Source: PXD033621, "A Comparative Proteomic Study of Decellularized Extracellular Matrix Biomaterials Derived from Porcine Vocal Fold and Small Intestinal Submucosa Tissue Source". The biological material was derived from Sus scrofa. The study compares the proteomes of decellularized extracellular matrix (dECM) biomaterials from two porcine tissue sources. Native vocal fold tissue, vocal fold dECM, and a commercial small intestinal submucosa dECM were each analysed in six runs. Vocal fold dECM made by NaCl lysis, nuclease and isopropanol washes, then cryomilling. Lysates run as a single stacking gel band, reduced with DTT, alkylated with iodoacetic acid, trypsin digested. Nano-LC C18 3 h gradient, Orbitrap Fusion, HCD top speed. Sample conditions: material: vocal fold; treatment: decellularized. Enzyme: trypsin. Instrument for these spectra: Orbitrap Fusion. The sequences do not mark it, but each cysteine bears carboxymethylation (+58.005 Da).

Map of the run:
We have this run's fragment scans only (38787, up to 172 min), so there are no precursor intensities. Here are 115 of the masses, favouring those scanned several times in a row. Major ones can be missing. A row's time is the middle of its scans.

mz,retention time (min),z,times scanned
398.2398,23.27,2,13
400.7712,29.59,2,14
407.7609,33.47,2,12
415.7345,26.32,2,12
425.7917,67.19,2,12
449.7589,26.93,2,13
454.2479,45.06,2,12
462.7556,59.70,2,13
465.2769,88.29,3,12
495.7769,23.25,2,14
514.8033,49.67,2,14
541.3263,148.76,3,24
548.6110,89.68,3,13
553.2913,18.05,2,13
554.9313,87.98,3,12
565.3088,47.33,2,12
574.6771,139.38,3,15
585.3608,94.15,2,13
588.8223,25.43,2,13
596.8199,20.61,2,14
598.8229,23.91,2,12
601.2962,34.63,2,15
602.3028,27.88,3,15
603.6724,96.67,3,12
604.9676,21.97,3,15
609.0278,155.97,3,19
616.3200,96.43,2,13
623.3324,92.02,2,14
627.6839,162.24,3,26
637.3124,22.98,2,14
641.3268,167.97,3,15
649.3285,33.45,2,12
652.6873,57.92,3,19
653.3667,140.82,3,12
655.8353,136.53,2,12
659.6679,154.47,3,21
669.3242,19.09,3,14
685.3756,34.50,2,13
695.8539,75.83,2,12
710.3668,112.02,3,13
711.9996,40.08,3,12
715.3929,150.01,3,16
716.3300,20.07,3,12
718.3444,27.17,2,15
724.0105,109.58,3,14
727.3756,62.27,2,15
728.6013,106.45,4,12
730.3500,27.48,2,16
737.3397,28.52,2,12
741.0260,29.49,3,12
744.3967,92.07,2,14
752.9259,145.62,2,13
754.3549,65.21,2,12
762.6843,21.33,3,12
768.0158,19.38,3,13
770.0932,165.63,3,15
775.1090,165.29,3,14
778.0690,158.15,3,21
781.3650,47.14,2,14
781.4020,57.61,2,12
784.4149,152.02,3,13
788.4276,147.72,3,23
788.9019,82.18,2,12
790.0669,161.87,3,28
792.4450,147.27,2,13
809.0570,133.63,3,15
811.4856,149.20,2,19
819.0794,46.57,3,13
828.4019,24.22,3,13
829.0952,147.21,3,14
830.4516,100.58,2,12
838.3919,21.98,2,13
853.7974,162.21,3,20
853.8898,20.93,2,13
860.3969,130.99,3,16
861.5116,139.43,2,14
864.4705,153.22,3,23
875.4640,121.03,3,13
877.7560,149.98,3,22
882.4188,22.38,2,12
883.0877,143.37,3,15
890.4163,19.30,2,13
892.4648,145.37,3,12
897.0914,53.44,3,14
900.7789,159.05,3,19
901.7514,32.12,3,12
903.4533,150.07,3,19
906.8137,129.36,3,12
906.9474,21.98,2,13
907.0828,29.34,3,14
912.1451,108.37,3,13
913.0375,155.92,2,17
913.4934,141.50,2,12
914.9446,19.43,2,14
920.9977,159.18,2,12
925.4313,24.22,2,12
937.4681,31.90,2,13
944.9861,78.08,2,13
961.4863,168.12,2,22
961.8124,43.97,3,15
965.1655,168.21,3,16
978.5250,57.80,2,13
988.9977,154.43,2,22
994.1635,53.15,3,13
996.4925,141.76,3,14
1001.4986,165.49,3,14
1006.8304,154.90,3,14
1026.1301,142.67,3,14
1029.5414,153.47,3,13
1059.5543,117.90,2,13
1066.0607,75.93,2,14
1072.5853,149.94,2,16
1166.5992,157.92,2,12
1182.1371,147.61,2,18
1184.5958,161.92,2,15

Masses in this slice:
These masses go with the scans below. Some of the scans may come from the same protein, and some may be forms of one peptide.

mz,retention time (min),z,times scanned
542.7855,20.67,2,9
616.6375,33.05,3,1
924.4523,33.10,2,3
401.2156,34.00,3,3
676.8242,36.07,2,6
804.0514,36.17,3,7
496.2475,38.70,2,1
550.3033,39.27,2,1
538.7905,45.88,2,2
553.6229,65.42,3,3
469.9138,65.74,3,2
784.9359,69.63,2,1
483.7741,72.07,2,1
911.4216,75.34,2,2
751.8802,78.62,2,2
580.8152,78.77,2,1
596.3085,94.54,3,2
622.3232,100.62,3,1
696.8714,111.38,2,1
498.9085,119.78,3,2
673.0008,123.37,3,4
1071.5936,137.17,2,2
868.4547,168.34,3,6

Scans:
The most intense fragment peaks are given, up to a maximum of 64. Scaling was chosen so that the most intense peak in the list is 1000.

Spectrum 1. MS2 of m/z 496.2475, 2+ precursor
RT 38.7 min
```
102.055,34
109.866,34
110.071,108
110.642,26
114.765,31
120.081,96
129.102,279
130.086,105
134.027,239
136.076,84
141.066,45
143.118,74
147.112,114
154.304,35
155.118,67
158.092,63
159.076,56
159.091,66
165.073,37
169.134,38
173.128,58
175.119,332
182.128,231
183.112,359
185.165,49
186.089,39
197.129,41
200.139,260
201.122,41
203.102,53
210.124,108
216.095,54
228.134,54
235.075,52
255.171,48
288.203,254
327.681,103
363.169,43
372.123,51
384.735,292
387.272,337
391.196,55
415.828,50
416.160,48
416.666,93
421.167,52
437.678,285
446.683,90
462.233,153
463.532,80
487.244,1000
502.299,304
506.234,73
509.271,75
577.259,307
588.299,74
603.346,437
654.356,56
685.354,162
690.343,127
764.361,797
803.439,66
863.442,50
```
ID: QVCTDVLR (confidence 99%)
Peaks accounted for: 487.244: p-H2O++, 764.361: y6, 603.346: y5, 387.272: y3, 175.119: y1, 502.299: y4, 200.139: a2, 288.203: y2, 210.124: b2-H2O, 158.092: y1-NH3, 228.134: b2, 372.123: b3-NH3

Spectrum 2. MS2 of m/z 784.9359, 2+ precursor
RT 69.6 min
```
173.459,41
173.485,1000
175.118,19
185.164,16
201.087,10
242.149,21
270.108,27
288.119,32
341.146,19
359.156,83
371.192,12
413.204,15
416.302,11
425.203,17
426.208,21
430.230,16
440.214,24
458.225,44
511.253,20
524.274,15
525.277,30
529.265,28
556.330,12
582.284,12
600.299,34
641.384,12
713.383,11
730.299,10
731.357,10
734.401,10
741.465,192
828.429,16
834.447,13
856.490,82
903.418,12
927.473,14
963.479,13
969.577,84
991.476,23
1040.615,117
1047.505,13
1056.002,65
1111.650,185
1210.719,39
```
ID: ASEAVAALDPLDLKR (confidence 99%)
Peaks accounted for: 741.465: y6, 1111.650: y10, 1040.615: y9, 969.577: y8, 359.156: b4, 856.490: y7, 458.225: b5, 1210.719: y11, 600.299: b7, 288.119: b3, 529.265: b6, 270.108: b3-H2O, 440.214: b5-H2O, 242.149: AVA internal, 511.253: b6-H2O, 341.146: b4-H2O, 175.118: y1, 430.230: a5, 582.284: b7-H2O, 641.384: y12++, 556.330: y10++, 371.192: EAVA internal, 416.302: y3, 713.383: b8, 201.087: EA internal

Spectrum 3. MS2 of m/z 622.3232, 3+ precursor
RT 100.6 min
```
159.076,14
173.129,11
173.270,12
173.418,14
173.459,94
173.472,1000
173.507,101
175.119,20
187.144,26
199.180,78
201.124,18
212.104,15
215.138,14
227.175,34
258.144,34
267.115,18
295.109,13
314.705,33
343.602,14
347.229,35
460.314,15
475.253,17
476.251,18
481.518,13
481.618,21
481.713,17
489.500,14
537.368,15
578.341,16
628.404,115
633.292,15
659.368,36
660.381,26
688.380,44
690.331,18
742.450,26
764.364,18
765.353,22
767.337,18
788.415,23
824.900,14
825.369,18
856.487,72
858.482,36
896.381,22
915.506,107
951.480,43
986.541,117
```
ID: ILYMMDEINNPALTVK (confidence 99%)
Peaks accounted for: 628.404: y6, 199.180: a2, 856.487: y8, 347.229: y3, 227.175: b2, 314.705: y6++, 742.450: y7, 896.381: b7, 767.337: b6, 460.314: y4

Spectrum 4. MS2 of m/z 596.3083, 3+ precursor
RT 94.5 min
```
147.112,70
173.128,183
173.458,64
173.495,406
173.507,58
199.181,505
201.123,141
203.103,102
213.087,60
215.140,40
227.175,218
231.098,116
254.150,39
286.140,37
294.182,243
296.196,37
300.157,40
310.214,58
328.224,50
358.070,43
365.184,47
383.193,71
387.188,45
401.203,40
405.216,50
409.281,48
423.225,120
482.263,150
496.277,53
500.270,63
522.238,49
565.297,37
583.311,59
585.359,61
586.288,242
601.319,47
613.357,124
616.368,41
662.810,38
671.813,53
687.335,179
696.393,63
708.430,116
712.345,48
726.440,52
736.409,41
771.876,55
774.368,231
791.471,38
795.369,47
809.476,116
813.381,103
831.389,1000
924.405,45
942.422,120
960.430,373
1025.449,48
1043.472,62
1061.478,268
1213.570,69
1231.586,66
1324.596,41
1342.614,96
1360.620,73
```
ID: ILTVEGLTEGSTYEFK (confidence 99%)
Peaks accounted for: 831.389: y7, 199.181: a2, 960.430: y8, 1061.478: y9, 294.182: y2, 586.288: y4, 774.368: y6, 227.175: b2, 173.128: TV-CO internal, 687.335: y5, 201.123: TV internal, 613.357: b6, 942.422: y8-H2O, 423.225: y3, 231.098: TE internal, 708.430: b7-H2O, 809.476: b8-H2O, 813.381: y7-H2O, 203.103: TE-CO internal, 1342.614: y12-H2O, 1360.620: y12, 147.112: y1, 1213.570: y11-H2O, 1231.586: y11, 1043.472: y9-H2O, 585.359: a6, 213.087: TE-H2O internal, 310.214: b3-H2O, 771.876: y14-H2O++, 671.813: y12-H2O++, 726.440: b7, 328.224: b3, 405.216: y3-H2O, 522.238: y9-H2O++, 409.281: b4-H2O, 387.188: TVEG internal, 401.203: EGLT internal, 300.157: EGL internal, 215.140: LT internal, 286.140: VEG internal

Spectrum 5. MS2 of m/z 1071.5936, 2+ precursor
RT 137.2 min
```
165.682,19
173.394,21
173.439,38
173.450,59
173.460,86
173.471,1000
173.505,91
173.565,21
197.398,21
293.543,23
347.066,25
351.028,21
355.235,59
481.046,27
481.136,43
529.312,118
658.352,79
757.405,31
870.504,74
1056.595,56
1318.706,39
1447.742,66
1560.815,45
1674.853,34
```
ID: ILQLNLEDFSVLVEPGVTR (confidence 99%)
Peaks accounted for: 529.312: y5, 658.352: y6, 870.504: y8, 1447.742: y13, 355.235: b3, 1056.595: y10, 1560.815: y14, 1318.706: y12, 1674.853: y15, 757.405: y7

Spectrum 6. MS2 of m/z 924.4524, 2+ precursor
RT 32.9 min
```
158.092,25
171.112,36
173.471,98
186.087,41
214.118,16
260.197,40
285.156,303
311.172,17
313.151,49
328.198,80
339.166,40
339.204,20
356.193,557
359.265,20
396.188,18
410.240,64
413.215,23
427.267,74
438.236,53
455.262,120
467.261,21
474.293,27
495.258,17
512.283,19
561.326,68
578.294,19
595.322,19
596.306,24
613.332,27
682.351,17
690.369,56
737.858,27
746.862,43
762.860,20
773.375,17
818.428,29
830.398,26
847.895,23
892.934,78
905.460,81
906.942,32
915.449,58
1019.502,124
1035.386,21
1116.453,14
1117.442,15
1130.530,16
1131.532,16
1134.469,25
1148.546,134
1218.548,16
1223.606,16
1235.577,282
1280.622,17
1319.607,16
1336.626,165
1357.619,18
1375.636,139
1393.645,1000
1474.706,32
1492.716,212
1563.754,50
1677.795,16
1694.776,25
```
ID: AVNAVGTSENSQESDVIK (confidence 99%)
Peaks accounted for: 1393.645: y13, 356.193: b4, 285.156: b3, 1235.577: y11, 1492.716: y14, 1336.626: y12, 1375.636: y13-H2O, 1148.546: y10, 1019.502: y9, 455.262: b5, 905.460: y8, 328.198: a4, 427.267: a5, 561.326: y5, 915.449: p-H2O++, 690.369: y6, 438.236: b5-NH3, 1563.754: y15, 746.862: y14++, 186.087: NA internal, 260.197: y2, 339.166: b4-NH3, 171.112: b2, 1474.706: y14-H2O, 818.428: y7, 613.332: b7, 737.858: y14-H2O++, 474.293: y4, 830.398: y16-H2O++, 158.092: NA-CO internal, 596.306: b7-NH3, 359.265: y3, 595.322: b7-H2O, 512.283: b6, 773.375: y15-H2O++, 682.351: b8-H2O, 495.258: b6-NH3, 1131.532: y10-H2O M+1, 1130.530: y10-H2O, 1319.607: y12-NH3, 1677.795: y16, 214.118: VN internal, 1218.548: y11-NH3

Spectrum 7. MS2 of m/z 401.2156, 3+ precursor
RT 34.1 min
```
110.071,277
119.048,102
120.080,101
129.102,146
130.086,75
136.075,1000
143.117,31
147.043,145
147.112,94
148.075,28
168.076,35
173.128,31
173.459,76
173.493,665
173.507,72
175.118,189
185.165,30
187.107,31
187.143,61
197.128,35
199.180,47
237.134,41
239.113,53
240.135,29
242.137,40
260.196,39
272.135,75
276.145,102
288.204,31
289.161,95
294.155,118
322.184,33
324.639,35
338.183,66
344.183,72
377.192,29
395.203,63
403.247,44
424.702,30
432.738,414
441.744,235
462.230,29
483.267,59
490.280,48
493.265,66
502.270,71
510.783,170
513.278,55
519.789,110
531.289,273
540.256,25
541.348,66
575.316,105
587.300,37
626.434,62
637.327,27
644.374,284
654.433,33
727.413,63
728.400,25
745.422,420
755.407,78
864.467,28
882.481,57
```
ID: YGVHTLEINR (confidence 99%)
Peaks accounted for: 136.075: imm. Y, 745.422: y6, 432.738: y7-H2O++, 644.374: y5, 110.071: imm. H, 531.289: y4, 441.744: y7++, 175.118: y1, 510.783: y9-H2O++, 294.155: GVH internal, 519.789: y9++, 289.161: y2, 272.135: y2-NH3, 344.183: TLE internal, 338.183: VHT internal, 727.413: y6-H2O, 395.203: GVHT internal, 882.481: y7, 513.278: y4-H2O, 239.113: HT internal, 237.134: VH internal, 864.467: y7-H2O, 540.256: b5-H2O, 728.400: y6-NH3

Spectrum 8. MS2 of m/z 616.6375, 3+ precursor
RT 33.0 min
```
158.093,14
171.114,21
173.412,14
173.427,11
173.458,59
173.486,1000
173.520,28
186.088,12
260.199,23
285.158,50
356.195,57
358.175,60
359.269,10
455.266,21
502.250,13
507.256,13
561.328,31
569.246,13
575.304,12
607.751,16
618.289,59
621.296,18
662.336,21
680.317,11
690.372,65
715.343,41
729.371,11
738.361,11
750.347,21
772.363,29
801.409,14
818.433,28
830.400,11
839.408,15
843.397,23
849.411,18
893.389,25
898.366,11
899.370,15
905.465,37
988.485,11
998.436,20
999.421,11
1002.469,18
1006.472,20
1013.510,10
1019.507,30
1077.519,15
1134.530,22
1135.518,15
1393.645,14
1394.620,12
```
The same neutral mass as scan 6, at another charge and at about the same time. Shared peaks include that scan's y2, y3, y5, y6, y7, y8, y9 and y13.
ID: AVNAVGTSENSQESDVIK (confidence 99%)
Peaks accounted for: 690.372: y6, 618.289: y11++, 356.195: b4, 285.158: b3, 905.465: y8, 561.328: y5, 1019.507: y9, 818.433: y7, 260.199: y2, 171.114: b2, 455.266: b5, 839.408: y16++, 1393.645: y13, 801.409: y7-NH3, 830.400: y16-H2O++, 359.269: y3
Likely co-fragmented peptide: SDSGKYCVVVENSTGSR (3+), giving 507.256: y5, 621.296: y6, 750.347: y7, 849.411: y8, 898.366: b8

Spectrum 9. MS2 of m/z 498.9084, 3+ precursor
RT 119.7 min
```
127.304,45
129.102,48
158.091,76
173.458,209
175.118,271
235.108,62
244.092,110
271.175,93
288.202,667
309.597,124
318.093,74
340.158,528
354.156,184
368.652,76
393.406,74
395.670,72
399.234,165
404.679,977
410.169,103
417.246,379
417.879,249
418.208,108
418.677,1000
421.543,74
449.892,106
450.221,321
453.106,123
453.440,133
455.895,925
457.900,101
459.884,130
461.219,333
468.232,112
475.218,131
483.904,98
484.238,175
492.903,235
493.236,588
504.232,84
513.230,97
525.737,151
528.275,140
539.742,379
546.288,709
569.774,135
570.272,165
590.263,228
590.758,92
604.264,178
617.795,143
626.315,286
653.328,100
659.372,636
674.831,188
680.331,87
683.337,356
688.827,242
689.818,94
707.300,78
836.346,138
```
ID: DDLALFCLQ[Deamidated]ELR (confidence 99%)
Peaks accounted for: 546.288: y4, 288.202: y2, 659.372: y5, 493.236: p-NH3+++, 417.246: y3, 175.118: y1, 492.903: p-H2O+++, 484.238: y7++, 399.234: y3-H2O, 528.275: b5, 836.346: b7, 475.218: y7-H2O++, 271.175: y2-NH3, 158.091: y1-NH3

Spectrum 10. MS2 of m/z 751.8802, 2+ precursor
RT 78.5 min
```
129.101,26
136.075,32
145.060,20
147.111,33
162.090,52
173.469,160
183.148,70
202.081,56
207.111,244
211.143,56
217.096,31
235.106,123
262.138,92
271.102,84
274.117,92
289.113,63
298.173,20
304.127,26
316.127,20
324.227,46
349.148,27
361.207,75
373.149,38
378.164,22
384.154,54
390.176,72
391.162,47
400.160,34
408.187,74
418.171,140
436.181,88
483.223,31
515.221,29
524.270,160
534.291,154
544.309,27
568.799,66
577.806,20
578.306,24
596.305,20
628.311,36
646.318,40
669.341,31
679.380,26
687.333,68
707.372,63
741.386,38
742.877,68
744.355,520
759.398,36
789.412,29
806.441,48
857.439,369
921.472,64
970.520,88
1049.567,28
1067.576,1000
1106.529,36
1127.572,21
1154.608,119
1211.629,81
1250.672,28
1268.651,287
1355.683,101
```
ID: FSGGSPILGYYVDK (confidence 50%); or FSGGSPIIGYYVDK (confidence 50%)
Peaks accounted for (first sequence): 1067.576: y9, 744.355: y6, 857.439: y7, 1268.651: y12, 207.111: a2, 524.270: y4, 534.291: y9++, 418.171: b5-H2O, 235.106: b2, 1154.608: y10, 1355.683: y13, 262.138: y2, 274.117: b3-H2O, 970.520: y8, 436.181: b5, 1211.629: y11, 361.207: y3, 408.187: a5, 183.148: PI-CO internal, 742.877: p-H2O++, 687.333: y5, 568.799: y10-H2O++, 707.372: PILGYY internal, 289.113: SGGS internal, 211.143: PI internal, 202.081: SGG internal, 384.154: GYY internal, 324.227: PIL internal, 646.318: b7, 741.386: b8-H2O, 628.311: b7-H2O, 759.398: b8, 147.111: y1, 136.075: imm. Y, 483.223: GYYV internal, 217.096: b2-H2O, 669.341: y13-H2O++, 515.221: b6-H2O, 1049.567: y9-H2O, 349.148: b4, 544.309: PILGY internal, 129.101: y1-H2O, 578.306: y10++ M+1, 378.164: YVD internal, 577.806: y10++, 298.173: SPI internal, 145.060: SG internal

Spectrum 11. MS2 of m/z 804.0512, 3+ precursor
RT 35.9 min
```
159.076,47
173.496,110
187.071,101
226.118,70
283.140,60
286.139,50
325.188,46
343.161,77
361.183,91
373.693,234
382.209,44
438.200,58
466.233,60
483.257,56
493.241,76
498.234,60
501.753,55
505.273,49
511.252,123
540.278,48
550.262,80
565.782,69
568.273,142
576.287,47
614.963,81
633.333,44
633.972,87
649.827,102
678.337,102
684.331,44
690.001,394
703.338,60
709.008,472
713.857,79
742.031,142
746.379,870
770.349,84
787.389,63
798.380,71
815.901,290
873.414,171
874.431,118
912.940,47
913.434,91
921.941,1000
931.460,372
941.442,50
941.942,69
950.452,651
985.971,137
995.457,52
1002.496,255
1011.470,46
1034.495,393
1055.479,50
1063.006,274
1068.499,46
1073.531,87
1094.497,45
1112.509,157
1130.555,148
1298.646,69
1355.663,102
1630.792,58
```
ID: no confident match

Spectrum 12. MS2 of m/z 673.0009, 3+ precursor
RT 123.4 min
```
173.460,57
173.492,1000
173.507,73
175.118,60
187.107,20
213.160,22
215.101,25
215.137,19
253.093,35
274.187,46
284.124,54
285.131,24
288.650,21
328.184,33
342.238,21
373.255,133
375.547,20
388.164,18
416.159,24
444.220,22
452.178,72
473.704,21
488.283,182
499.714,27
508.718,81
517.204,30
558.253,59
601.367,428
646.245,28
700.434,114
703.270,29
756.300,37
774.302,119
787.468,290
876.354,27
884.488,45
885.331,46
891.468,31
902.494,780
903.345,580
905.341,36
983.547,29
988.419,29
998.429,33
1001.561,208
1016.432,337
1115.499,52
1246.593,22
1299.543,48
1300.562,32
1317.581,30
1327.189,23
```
ID: no reliable match

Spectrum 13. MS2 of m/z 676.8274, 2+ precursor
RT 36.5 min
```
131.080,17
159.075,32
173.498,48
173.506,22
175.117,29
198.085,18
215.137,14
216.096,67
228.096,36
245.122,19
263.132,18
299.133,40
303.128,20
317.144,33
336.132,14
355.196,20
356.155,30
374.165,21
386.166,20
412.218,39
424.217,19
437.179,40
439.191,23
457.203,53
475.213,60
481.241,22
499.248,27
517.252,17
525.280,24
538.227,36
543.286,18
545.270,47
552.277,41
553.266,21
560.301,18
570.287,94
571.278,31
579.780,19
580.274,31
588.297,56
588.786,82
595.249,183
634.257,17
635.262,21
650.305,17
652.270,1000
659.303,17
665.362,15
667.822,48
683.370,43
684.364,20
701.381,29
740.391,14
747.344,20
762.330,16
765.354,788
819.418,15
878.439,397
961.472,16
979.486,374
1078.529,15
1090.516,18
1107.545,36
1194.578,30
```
ID: ASSQTLLGGTTCR (confidence 99%)
Peaks accounted for: 652.270: y6, 765.354: y7, 878.439: y8, 979.486: y9, 595.249: y5, 570.287: b6-H2O, 588.786: y11-H2O++, 216.096: SQ internal, 475.213: b5, 588.297: b6, 457.203: b5-H2O, 667.822: p-H2O++, 545.270: y10-H2O++, 683.370: b7-H2O, 299.133: SQT-H2O internal, 437.179: y3, 538.227: y4, 228.096: b3-H2O, 1107.545: y10, 317.144: SQT internal, 159.075: b2, 1194.578: y11, 356.155: b4-H2O, 701.381: b7, 175.117: y1, 481.241: y9-H2O++, 374.165: b4, 747.344: y7-H2O, 303.128: SSQ internal, 1090.516: y10-NH3, 198.085: SQ-H2O internal, 560.301: a6, 634.257: y6-H2O, 131.080: a2, 961.472: y9-H2O, 215.137: TL internal, 336.132: y2, 740.391: b8-H2O

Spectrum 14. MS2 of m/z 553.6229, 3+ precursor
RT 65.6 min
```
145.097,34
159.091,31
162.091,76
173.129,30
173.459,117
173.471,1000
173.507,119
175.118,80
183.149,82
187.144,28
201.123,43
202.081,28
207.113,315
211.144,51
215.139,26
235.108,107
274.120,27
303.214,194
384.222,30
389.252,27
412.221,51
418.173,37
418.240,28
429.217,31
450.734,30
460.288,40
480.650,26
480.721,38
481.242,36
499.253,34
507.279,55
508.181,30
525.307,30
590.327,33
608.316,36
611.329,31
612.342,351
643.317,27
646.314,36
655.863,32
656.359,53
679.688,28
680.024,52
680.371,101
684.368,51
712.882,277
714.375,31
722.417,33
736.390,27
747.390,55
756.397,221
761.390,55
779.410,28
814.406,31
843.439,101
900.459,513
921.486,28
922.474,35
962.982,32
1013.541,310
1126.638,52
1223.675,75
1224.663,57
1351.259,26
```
ID: FSGGSPILGYYVDKR (confidence 50%); or FSGGSPIIGYYVDKR (confidence 50%)
Peaks accounted for (first sequence): 900.459: y7, 612.342: y10++, 207.113: a2, 1013.541: y8, 712.882: y13++, 756.397: y14++, 303.214: y2, 235.108: b2, 843.439: y6, 680.371: y5, 183.149: PI-CO internal, 175.118: y1, 1223.675: y10, 747.390: y14-H2O++, 507.279: y8++, 1126.638: y9, 211.144: PI internal, 684.368: y12++, 418.173: b5-H2O, 646.314: b7, 655.863: y11++, 450.734: y7++, 202.081: SGG internal, 418.240: y3, 274.120: b3-H2O

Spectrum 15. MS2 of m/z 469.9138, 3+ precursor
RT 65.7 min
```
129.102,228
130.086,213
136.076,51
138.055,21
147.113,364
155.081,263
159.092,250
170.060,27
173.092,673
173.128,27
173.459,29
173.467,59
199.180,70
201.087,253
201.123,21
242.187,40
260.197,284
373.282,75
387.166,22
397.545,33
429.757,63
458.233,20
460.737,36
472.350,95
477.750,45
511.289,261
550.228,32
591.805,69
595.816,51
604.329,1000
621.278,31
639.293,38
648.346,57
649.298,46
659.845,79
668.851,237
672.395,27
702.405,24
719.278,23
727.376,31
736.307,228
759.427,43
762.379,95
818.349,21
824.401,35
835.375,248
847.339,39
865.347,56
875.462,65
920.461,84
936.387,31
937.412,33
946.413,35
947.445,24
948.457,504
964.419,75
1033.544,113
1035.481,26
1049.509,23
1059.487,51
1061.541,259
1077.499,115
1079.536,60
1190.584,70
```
ID: AEWYRDDVLLK (confidence 99%)
Peaks accounted for: 604.329: y9++, 173.092: a2, 147.113: y1, 260.197: y2, 511.289: y8++, 201.087: b2, 159.092: imm. W, 668.851: y10++, 129.102: y1-H2O, 130.086: y1-NH3, 472.350: y4, 659.845: y10-H2O++, 373.282: y3, 429.757: y7++, 595.816: y9-NH3++, 136.076: imm. Y, 242.187: y2-H2O, 550.228: b4, 936.387: b7, 621.278: WYRD internal, 702.405: y6, 387.166: b3

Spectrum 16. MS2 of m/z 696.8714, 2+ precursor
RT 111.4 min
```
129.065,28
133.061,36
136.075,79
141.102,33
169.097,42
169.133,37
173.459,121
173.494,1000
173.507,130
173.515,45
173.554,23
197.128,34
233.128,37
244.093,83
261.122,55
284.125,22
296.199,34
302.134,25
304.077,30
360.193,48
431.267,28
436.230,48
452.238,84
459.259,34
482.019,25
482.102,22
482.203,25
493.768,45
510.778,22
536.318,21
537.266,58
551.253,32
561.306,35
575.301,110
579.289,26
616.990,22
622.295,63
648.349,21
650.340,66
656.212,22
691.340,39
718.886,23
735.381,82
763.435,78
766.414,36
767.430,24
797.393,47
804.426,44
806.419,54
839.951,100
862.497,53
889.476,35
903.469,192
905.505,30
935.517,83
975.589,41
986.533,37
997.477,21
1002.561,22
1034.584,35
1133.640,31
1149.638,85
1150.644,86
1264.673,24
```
ID: N[Deamidated]QSSLVLIGDAFK (confidence 45%); or NQ[Deamidated]SSLVLIGDAFK (confidence 25%)
Peaks accounted for (first sequence): 1150.644: y11 M+1, 1149.638: y11, 244.093: b2, 763.435: y7, 650.340: y6, 537.266: y5, 862.497: y8, 975.589: y9

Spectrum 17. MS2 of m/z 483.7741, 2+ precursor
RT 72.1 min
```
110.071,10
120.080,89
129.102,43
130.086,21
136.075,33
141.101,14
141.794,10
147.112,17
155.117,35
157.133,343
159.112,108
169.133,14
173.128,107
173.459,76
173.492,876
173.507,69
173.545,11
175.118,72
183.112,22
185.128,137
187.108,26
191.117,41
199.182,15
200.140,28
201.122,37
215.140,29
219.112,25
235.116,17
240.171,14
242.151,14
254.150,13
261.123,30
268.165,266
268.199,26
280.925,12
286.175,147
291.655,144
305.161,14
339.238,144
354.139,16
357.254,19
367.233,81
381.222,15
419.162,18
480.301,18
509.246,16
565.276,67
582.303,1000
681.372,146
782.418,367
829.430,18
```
ID: ALTVPYFR (confidence 99%)
Peaks accounted for: 582.303: y4, 782.418: y6, 157.133: a2, 268.165: b3-H2O, 286.175: b3, 681.372: y5, 291.655: y4++, 185.128: b2, 173.128: TV-CO internal, 120.080: imm. F, 367.233: b4-H2O, 175.118: y1, 565.276: y4-NH3, 201.122: TV internal, 136.075: imm. Y, 261.123: PY internal, 215.140: LT internal, 183.112: TV-H2O internal, 305.161: y2-NH3

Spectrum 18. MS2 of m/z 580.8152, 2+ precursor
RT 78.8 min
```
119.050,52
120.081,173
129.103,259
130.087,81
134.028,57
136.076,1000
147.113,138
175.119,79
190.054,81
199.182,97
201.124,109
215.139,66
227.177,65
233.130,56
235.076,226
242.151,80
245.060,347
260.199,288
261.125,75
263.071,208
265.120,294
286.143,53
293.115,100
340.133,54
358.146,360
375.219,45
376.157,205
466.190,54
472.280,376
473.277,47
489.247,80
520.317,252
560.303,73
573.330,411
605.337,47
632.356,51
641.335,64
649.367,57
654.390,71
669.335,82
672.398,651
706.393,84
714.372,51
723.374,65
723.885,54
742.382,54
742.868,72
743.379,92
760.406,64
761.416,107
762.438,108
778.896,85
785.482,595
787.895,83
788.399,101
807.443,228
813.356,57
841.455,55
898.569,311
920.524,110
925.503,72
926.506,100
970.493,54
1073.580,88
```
ID: CTLLVTPDLK (confidence 99%)
Peaks accounted for: 672.398: y6, 785.482: y7, 573.330: y5, 472.280: y4, 358.146: b3-H2O, 245.060: b2-H2O, 898.569: y8, 260.199: y2, 129.103: y1-H2O, 235.076: a2, 263.071: b2, 376.157: b3, 147.113: y1, 201.124: VT internal, 199.182: LL-CO internal, 130.087: y1-NH3, 654.390: y6-H2O, 215.139: TL internal, 227.177: LL internal, 134.028: a1

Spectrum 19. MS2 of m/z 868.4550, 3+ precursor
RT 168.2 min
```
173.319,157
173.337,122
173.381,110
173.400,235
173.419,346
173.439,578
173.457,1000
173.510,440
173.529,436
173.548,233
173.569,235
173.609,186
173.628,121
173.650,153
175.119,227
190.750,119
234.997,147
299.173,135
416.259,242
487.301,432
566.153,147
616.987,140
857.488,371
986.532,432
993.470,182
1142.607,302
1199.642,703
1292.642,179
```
ID: YCVQLSQIQGLIGGVEEQLAQLR (confidence 90%)
Peaks accounted for: 1199.642: y11, 487.301: y4, 986.532: y8, 857.488: y7, 1142.607: y10, 416.259: y3, 175.119: y1, 993.470: b8, 299.173: IQG internal

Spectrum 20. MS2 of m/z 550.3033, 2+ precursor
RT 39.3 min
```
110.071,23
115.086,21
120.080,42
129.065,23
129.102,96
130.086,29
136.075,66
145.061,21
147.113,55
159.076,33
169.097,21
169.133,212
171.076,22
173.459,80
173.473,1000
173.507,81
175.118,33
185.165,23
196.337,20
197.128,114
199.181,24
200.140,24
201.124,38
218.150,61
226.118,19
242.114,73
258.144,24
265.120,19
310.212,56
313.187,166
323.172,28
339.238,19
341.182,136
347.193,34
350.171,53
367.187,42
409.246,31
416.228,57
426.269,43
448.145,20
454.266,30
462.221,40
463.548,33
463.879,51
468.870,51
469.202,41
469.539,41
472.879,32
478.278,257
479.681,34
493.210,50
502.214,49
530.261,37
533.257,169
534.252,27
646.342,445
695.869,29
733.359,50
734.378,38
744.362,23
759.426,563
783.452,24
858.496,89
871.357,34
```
ID: SGPVILADEAK (confidence 99%)
Peaks accounted for: 759.426: y7, 646.342: y6, 478.278: y9++, 533.257: y5, 313.187: a4, 341.182: b4, 129.102: y1-H2O, 858.496: y8, 242.114: b3, 218.150: y2, 310.212: PVI internal, 147.113: y1, 426.269: a5, 462.221: y4, 201.124: y2-NH3, 347.193: y3, 454.266: b5, 130.086: y1-NH3, 323.172: b4-H2O, 200.140: y2-H2O, 145.061: b2

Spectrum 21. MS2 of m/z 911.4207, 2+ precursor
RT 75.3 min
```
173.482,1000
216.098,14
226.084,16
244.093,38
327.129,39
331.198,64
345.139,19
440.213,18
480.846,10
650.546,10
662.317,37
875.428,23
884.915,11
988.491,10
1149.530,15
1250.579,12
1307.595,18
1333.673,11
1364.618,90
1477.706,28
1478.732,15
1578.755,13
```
ID: NETLGGTCLNVGCIPSK (confidence 99%)
Peaks accounted for: 1364.618: y13, 331.198: y3, 327.129: b3-H2O, 244.093: b2, 662.317: y6, 1477.706: y14, 875.428: y8, 345.139: b3, 1307.595: y12, 440.213: b4-H2O, 226.084: b2-H2O, 1149.530: y10, 216.098: a2, 1578.755: y15, 1250.579: y11

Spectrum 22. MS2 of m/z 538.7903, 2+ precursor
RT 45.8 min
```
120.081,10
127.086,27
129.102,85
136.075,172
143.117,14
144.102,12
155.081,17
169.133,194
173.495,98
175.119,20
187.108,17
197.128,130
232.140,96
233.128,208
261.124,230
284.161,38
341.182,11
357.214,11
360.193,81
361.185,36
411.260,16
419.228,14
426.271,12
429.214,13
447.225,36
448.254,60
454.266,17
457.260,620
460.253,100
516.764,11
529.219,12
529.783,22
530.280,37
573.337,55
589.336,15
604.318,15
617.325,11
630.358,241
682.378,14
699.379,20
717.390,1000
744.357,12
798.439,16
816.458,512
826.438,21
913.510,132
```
ID: YPVSGLVEGR (confidence 99%)
Peaks accounted for: 717.390: y7, 457.260: y9++, 816.458: y8, 630.358: y6, 261.124: b2, 233.128: a2, 169.133: PV-CO internal, 136.075: imm. Y, 913.510: y9, 197.128: PV internal, 460.253: y4, 232.140: y2, 360.193: b3, 448.254: y9-H2O++, 573.337: y5, 284.161: PVS internal, 530.280: p-NH3++, 447.225: b4, 361.185: y3, 529.783: p-H2O++, 699.379: y7-H2O, 175.119: y1, 454.266: PVSGL internal, 187.108: VS internal, 589.336: a6, 419.228: a4, 429.214: b4-H2O, 617.325: b6, 357.214: VSGL internal, 341.182: PVSG internal

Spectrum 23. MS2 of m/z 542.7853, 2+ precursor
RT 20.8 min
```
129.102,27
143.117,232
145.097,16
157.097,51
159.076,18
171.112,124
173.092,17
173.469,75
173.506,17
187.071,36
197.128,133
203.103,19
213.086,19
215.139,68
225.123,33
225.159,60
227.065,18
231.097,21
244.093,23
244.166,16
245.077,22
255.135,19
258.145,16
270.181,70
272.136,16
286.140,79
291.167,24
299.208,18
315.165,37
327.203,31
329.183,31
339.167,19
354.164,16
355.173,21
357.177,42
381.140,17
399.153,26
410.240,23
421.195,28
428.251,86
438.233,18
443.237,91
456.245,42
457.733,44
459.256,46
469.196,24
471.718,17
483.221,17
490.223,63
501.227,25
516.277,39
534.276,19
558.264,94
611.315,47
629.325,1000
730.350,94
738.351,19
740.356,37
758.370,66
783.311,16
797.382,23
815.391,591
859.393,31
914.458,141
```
ID: no peptide assigned

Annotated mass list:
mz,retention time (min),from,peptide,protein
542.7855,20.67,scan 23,not assigned,-
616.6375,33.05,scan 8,AVNAVGTSENSQESDVIK,MYOM2
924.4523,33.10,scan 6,AVNAVGTSENSQESDVIK,MYOM2
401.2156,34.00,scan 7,YGVHTLEINR,MYOM2
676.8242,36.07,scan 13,ASSQTLLGGTTCR,MYOM2
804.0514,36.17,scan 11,not assigned,-
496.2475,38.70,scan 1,QVCTDVLR,COL21A1
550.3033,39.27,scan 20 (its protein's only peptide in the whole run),SGPVILADEAK,ARFIP1 (rests on one peptide)
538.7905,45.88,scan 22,YPVSGLVEGR,MYOM2
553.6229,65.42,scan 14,FSGGSPILGYYVDKR (I or L uncertain),MYOM2
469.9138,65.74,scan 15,AEWYRDDVLLK,MYOM2
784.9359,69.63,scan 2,ASEAVAALDPLDLKR,MYOM2
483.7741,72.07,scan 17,ALTVPYFR,SERPINA3-2
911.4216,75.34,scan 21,NETLGGTCLNVGCIPSK,DLD
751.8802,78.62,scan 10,FSGGSPILGYYVDK (I or L uncertain),MYOM2
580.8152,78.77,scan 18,CTLLVTPDLK,MYOM2
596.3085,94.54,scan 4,ILTVEGLTEGSTYEFK,MYOM2
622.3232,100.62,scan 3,ILYMMDEINNPALTVK,MT-CO2
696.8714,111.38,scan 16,N[Deamidated]QSSLVLIGDAFK (only a guess),"MYOM2, if the peptide is right"
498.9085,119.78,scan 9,DDLALFCLQ[Deamidated]ELR,EMC2
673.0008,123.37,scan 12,not assigned,-
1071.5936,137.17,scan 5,ILQLNLEDFSVLVEPGVTR,"Probable D-lactate dehydrogenase, mitochondrial (A0A481CI88)"
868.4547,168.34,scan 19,YCVQLSQIQGLIGGVEEQLAQLR,"Keratin, type I cytoskeletal 17 (A0A8D0RIM4) (or a close relative)"

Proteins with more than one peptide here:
- Scans 2, 4, 6, 7, 8, 10, 13, 14, 15, 18 and 22: 10 peptides of Myomesin 2 (MYOM2, A0A8D1E6J6). These scans cover residues 70-82, 231-240, 321-330, 336-346, 464-473, 493-507, 708-725, 758-772 and 791-806 of its 1484 residues. Scan 16 may belong here too.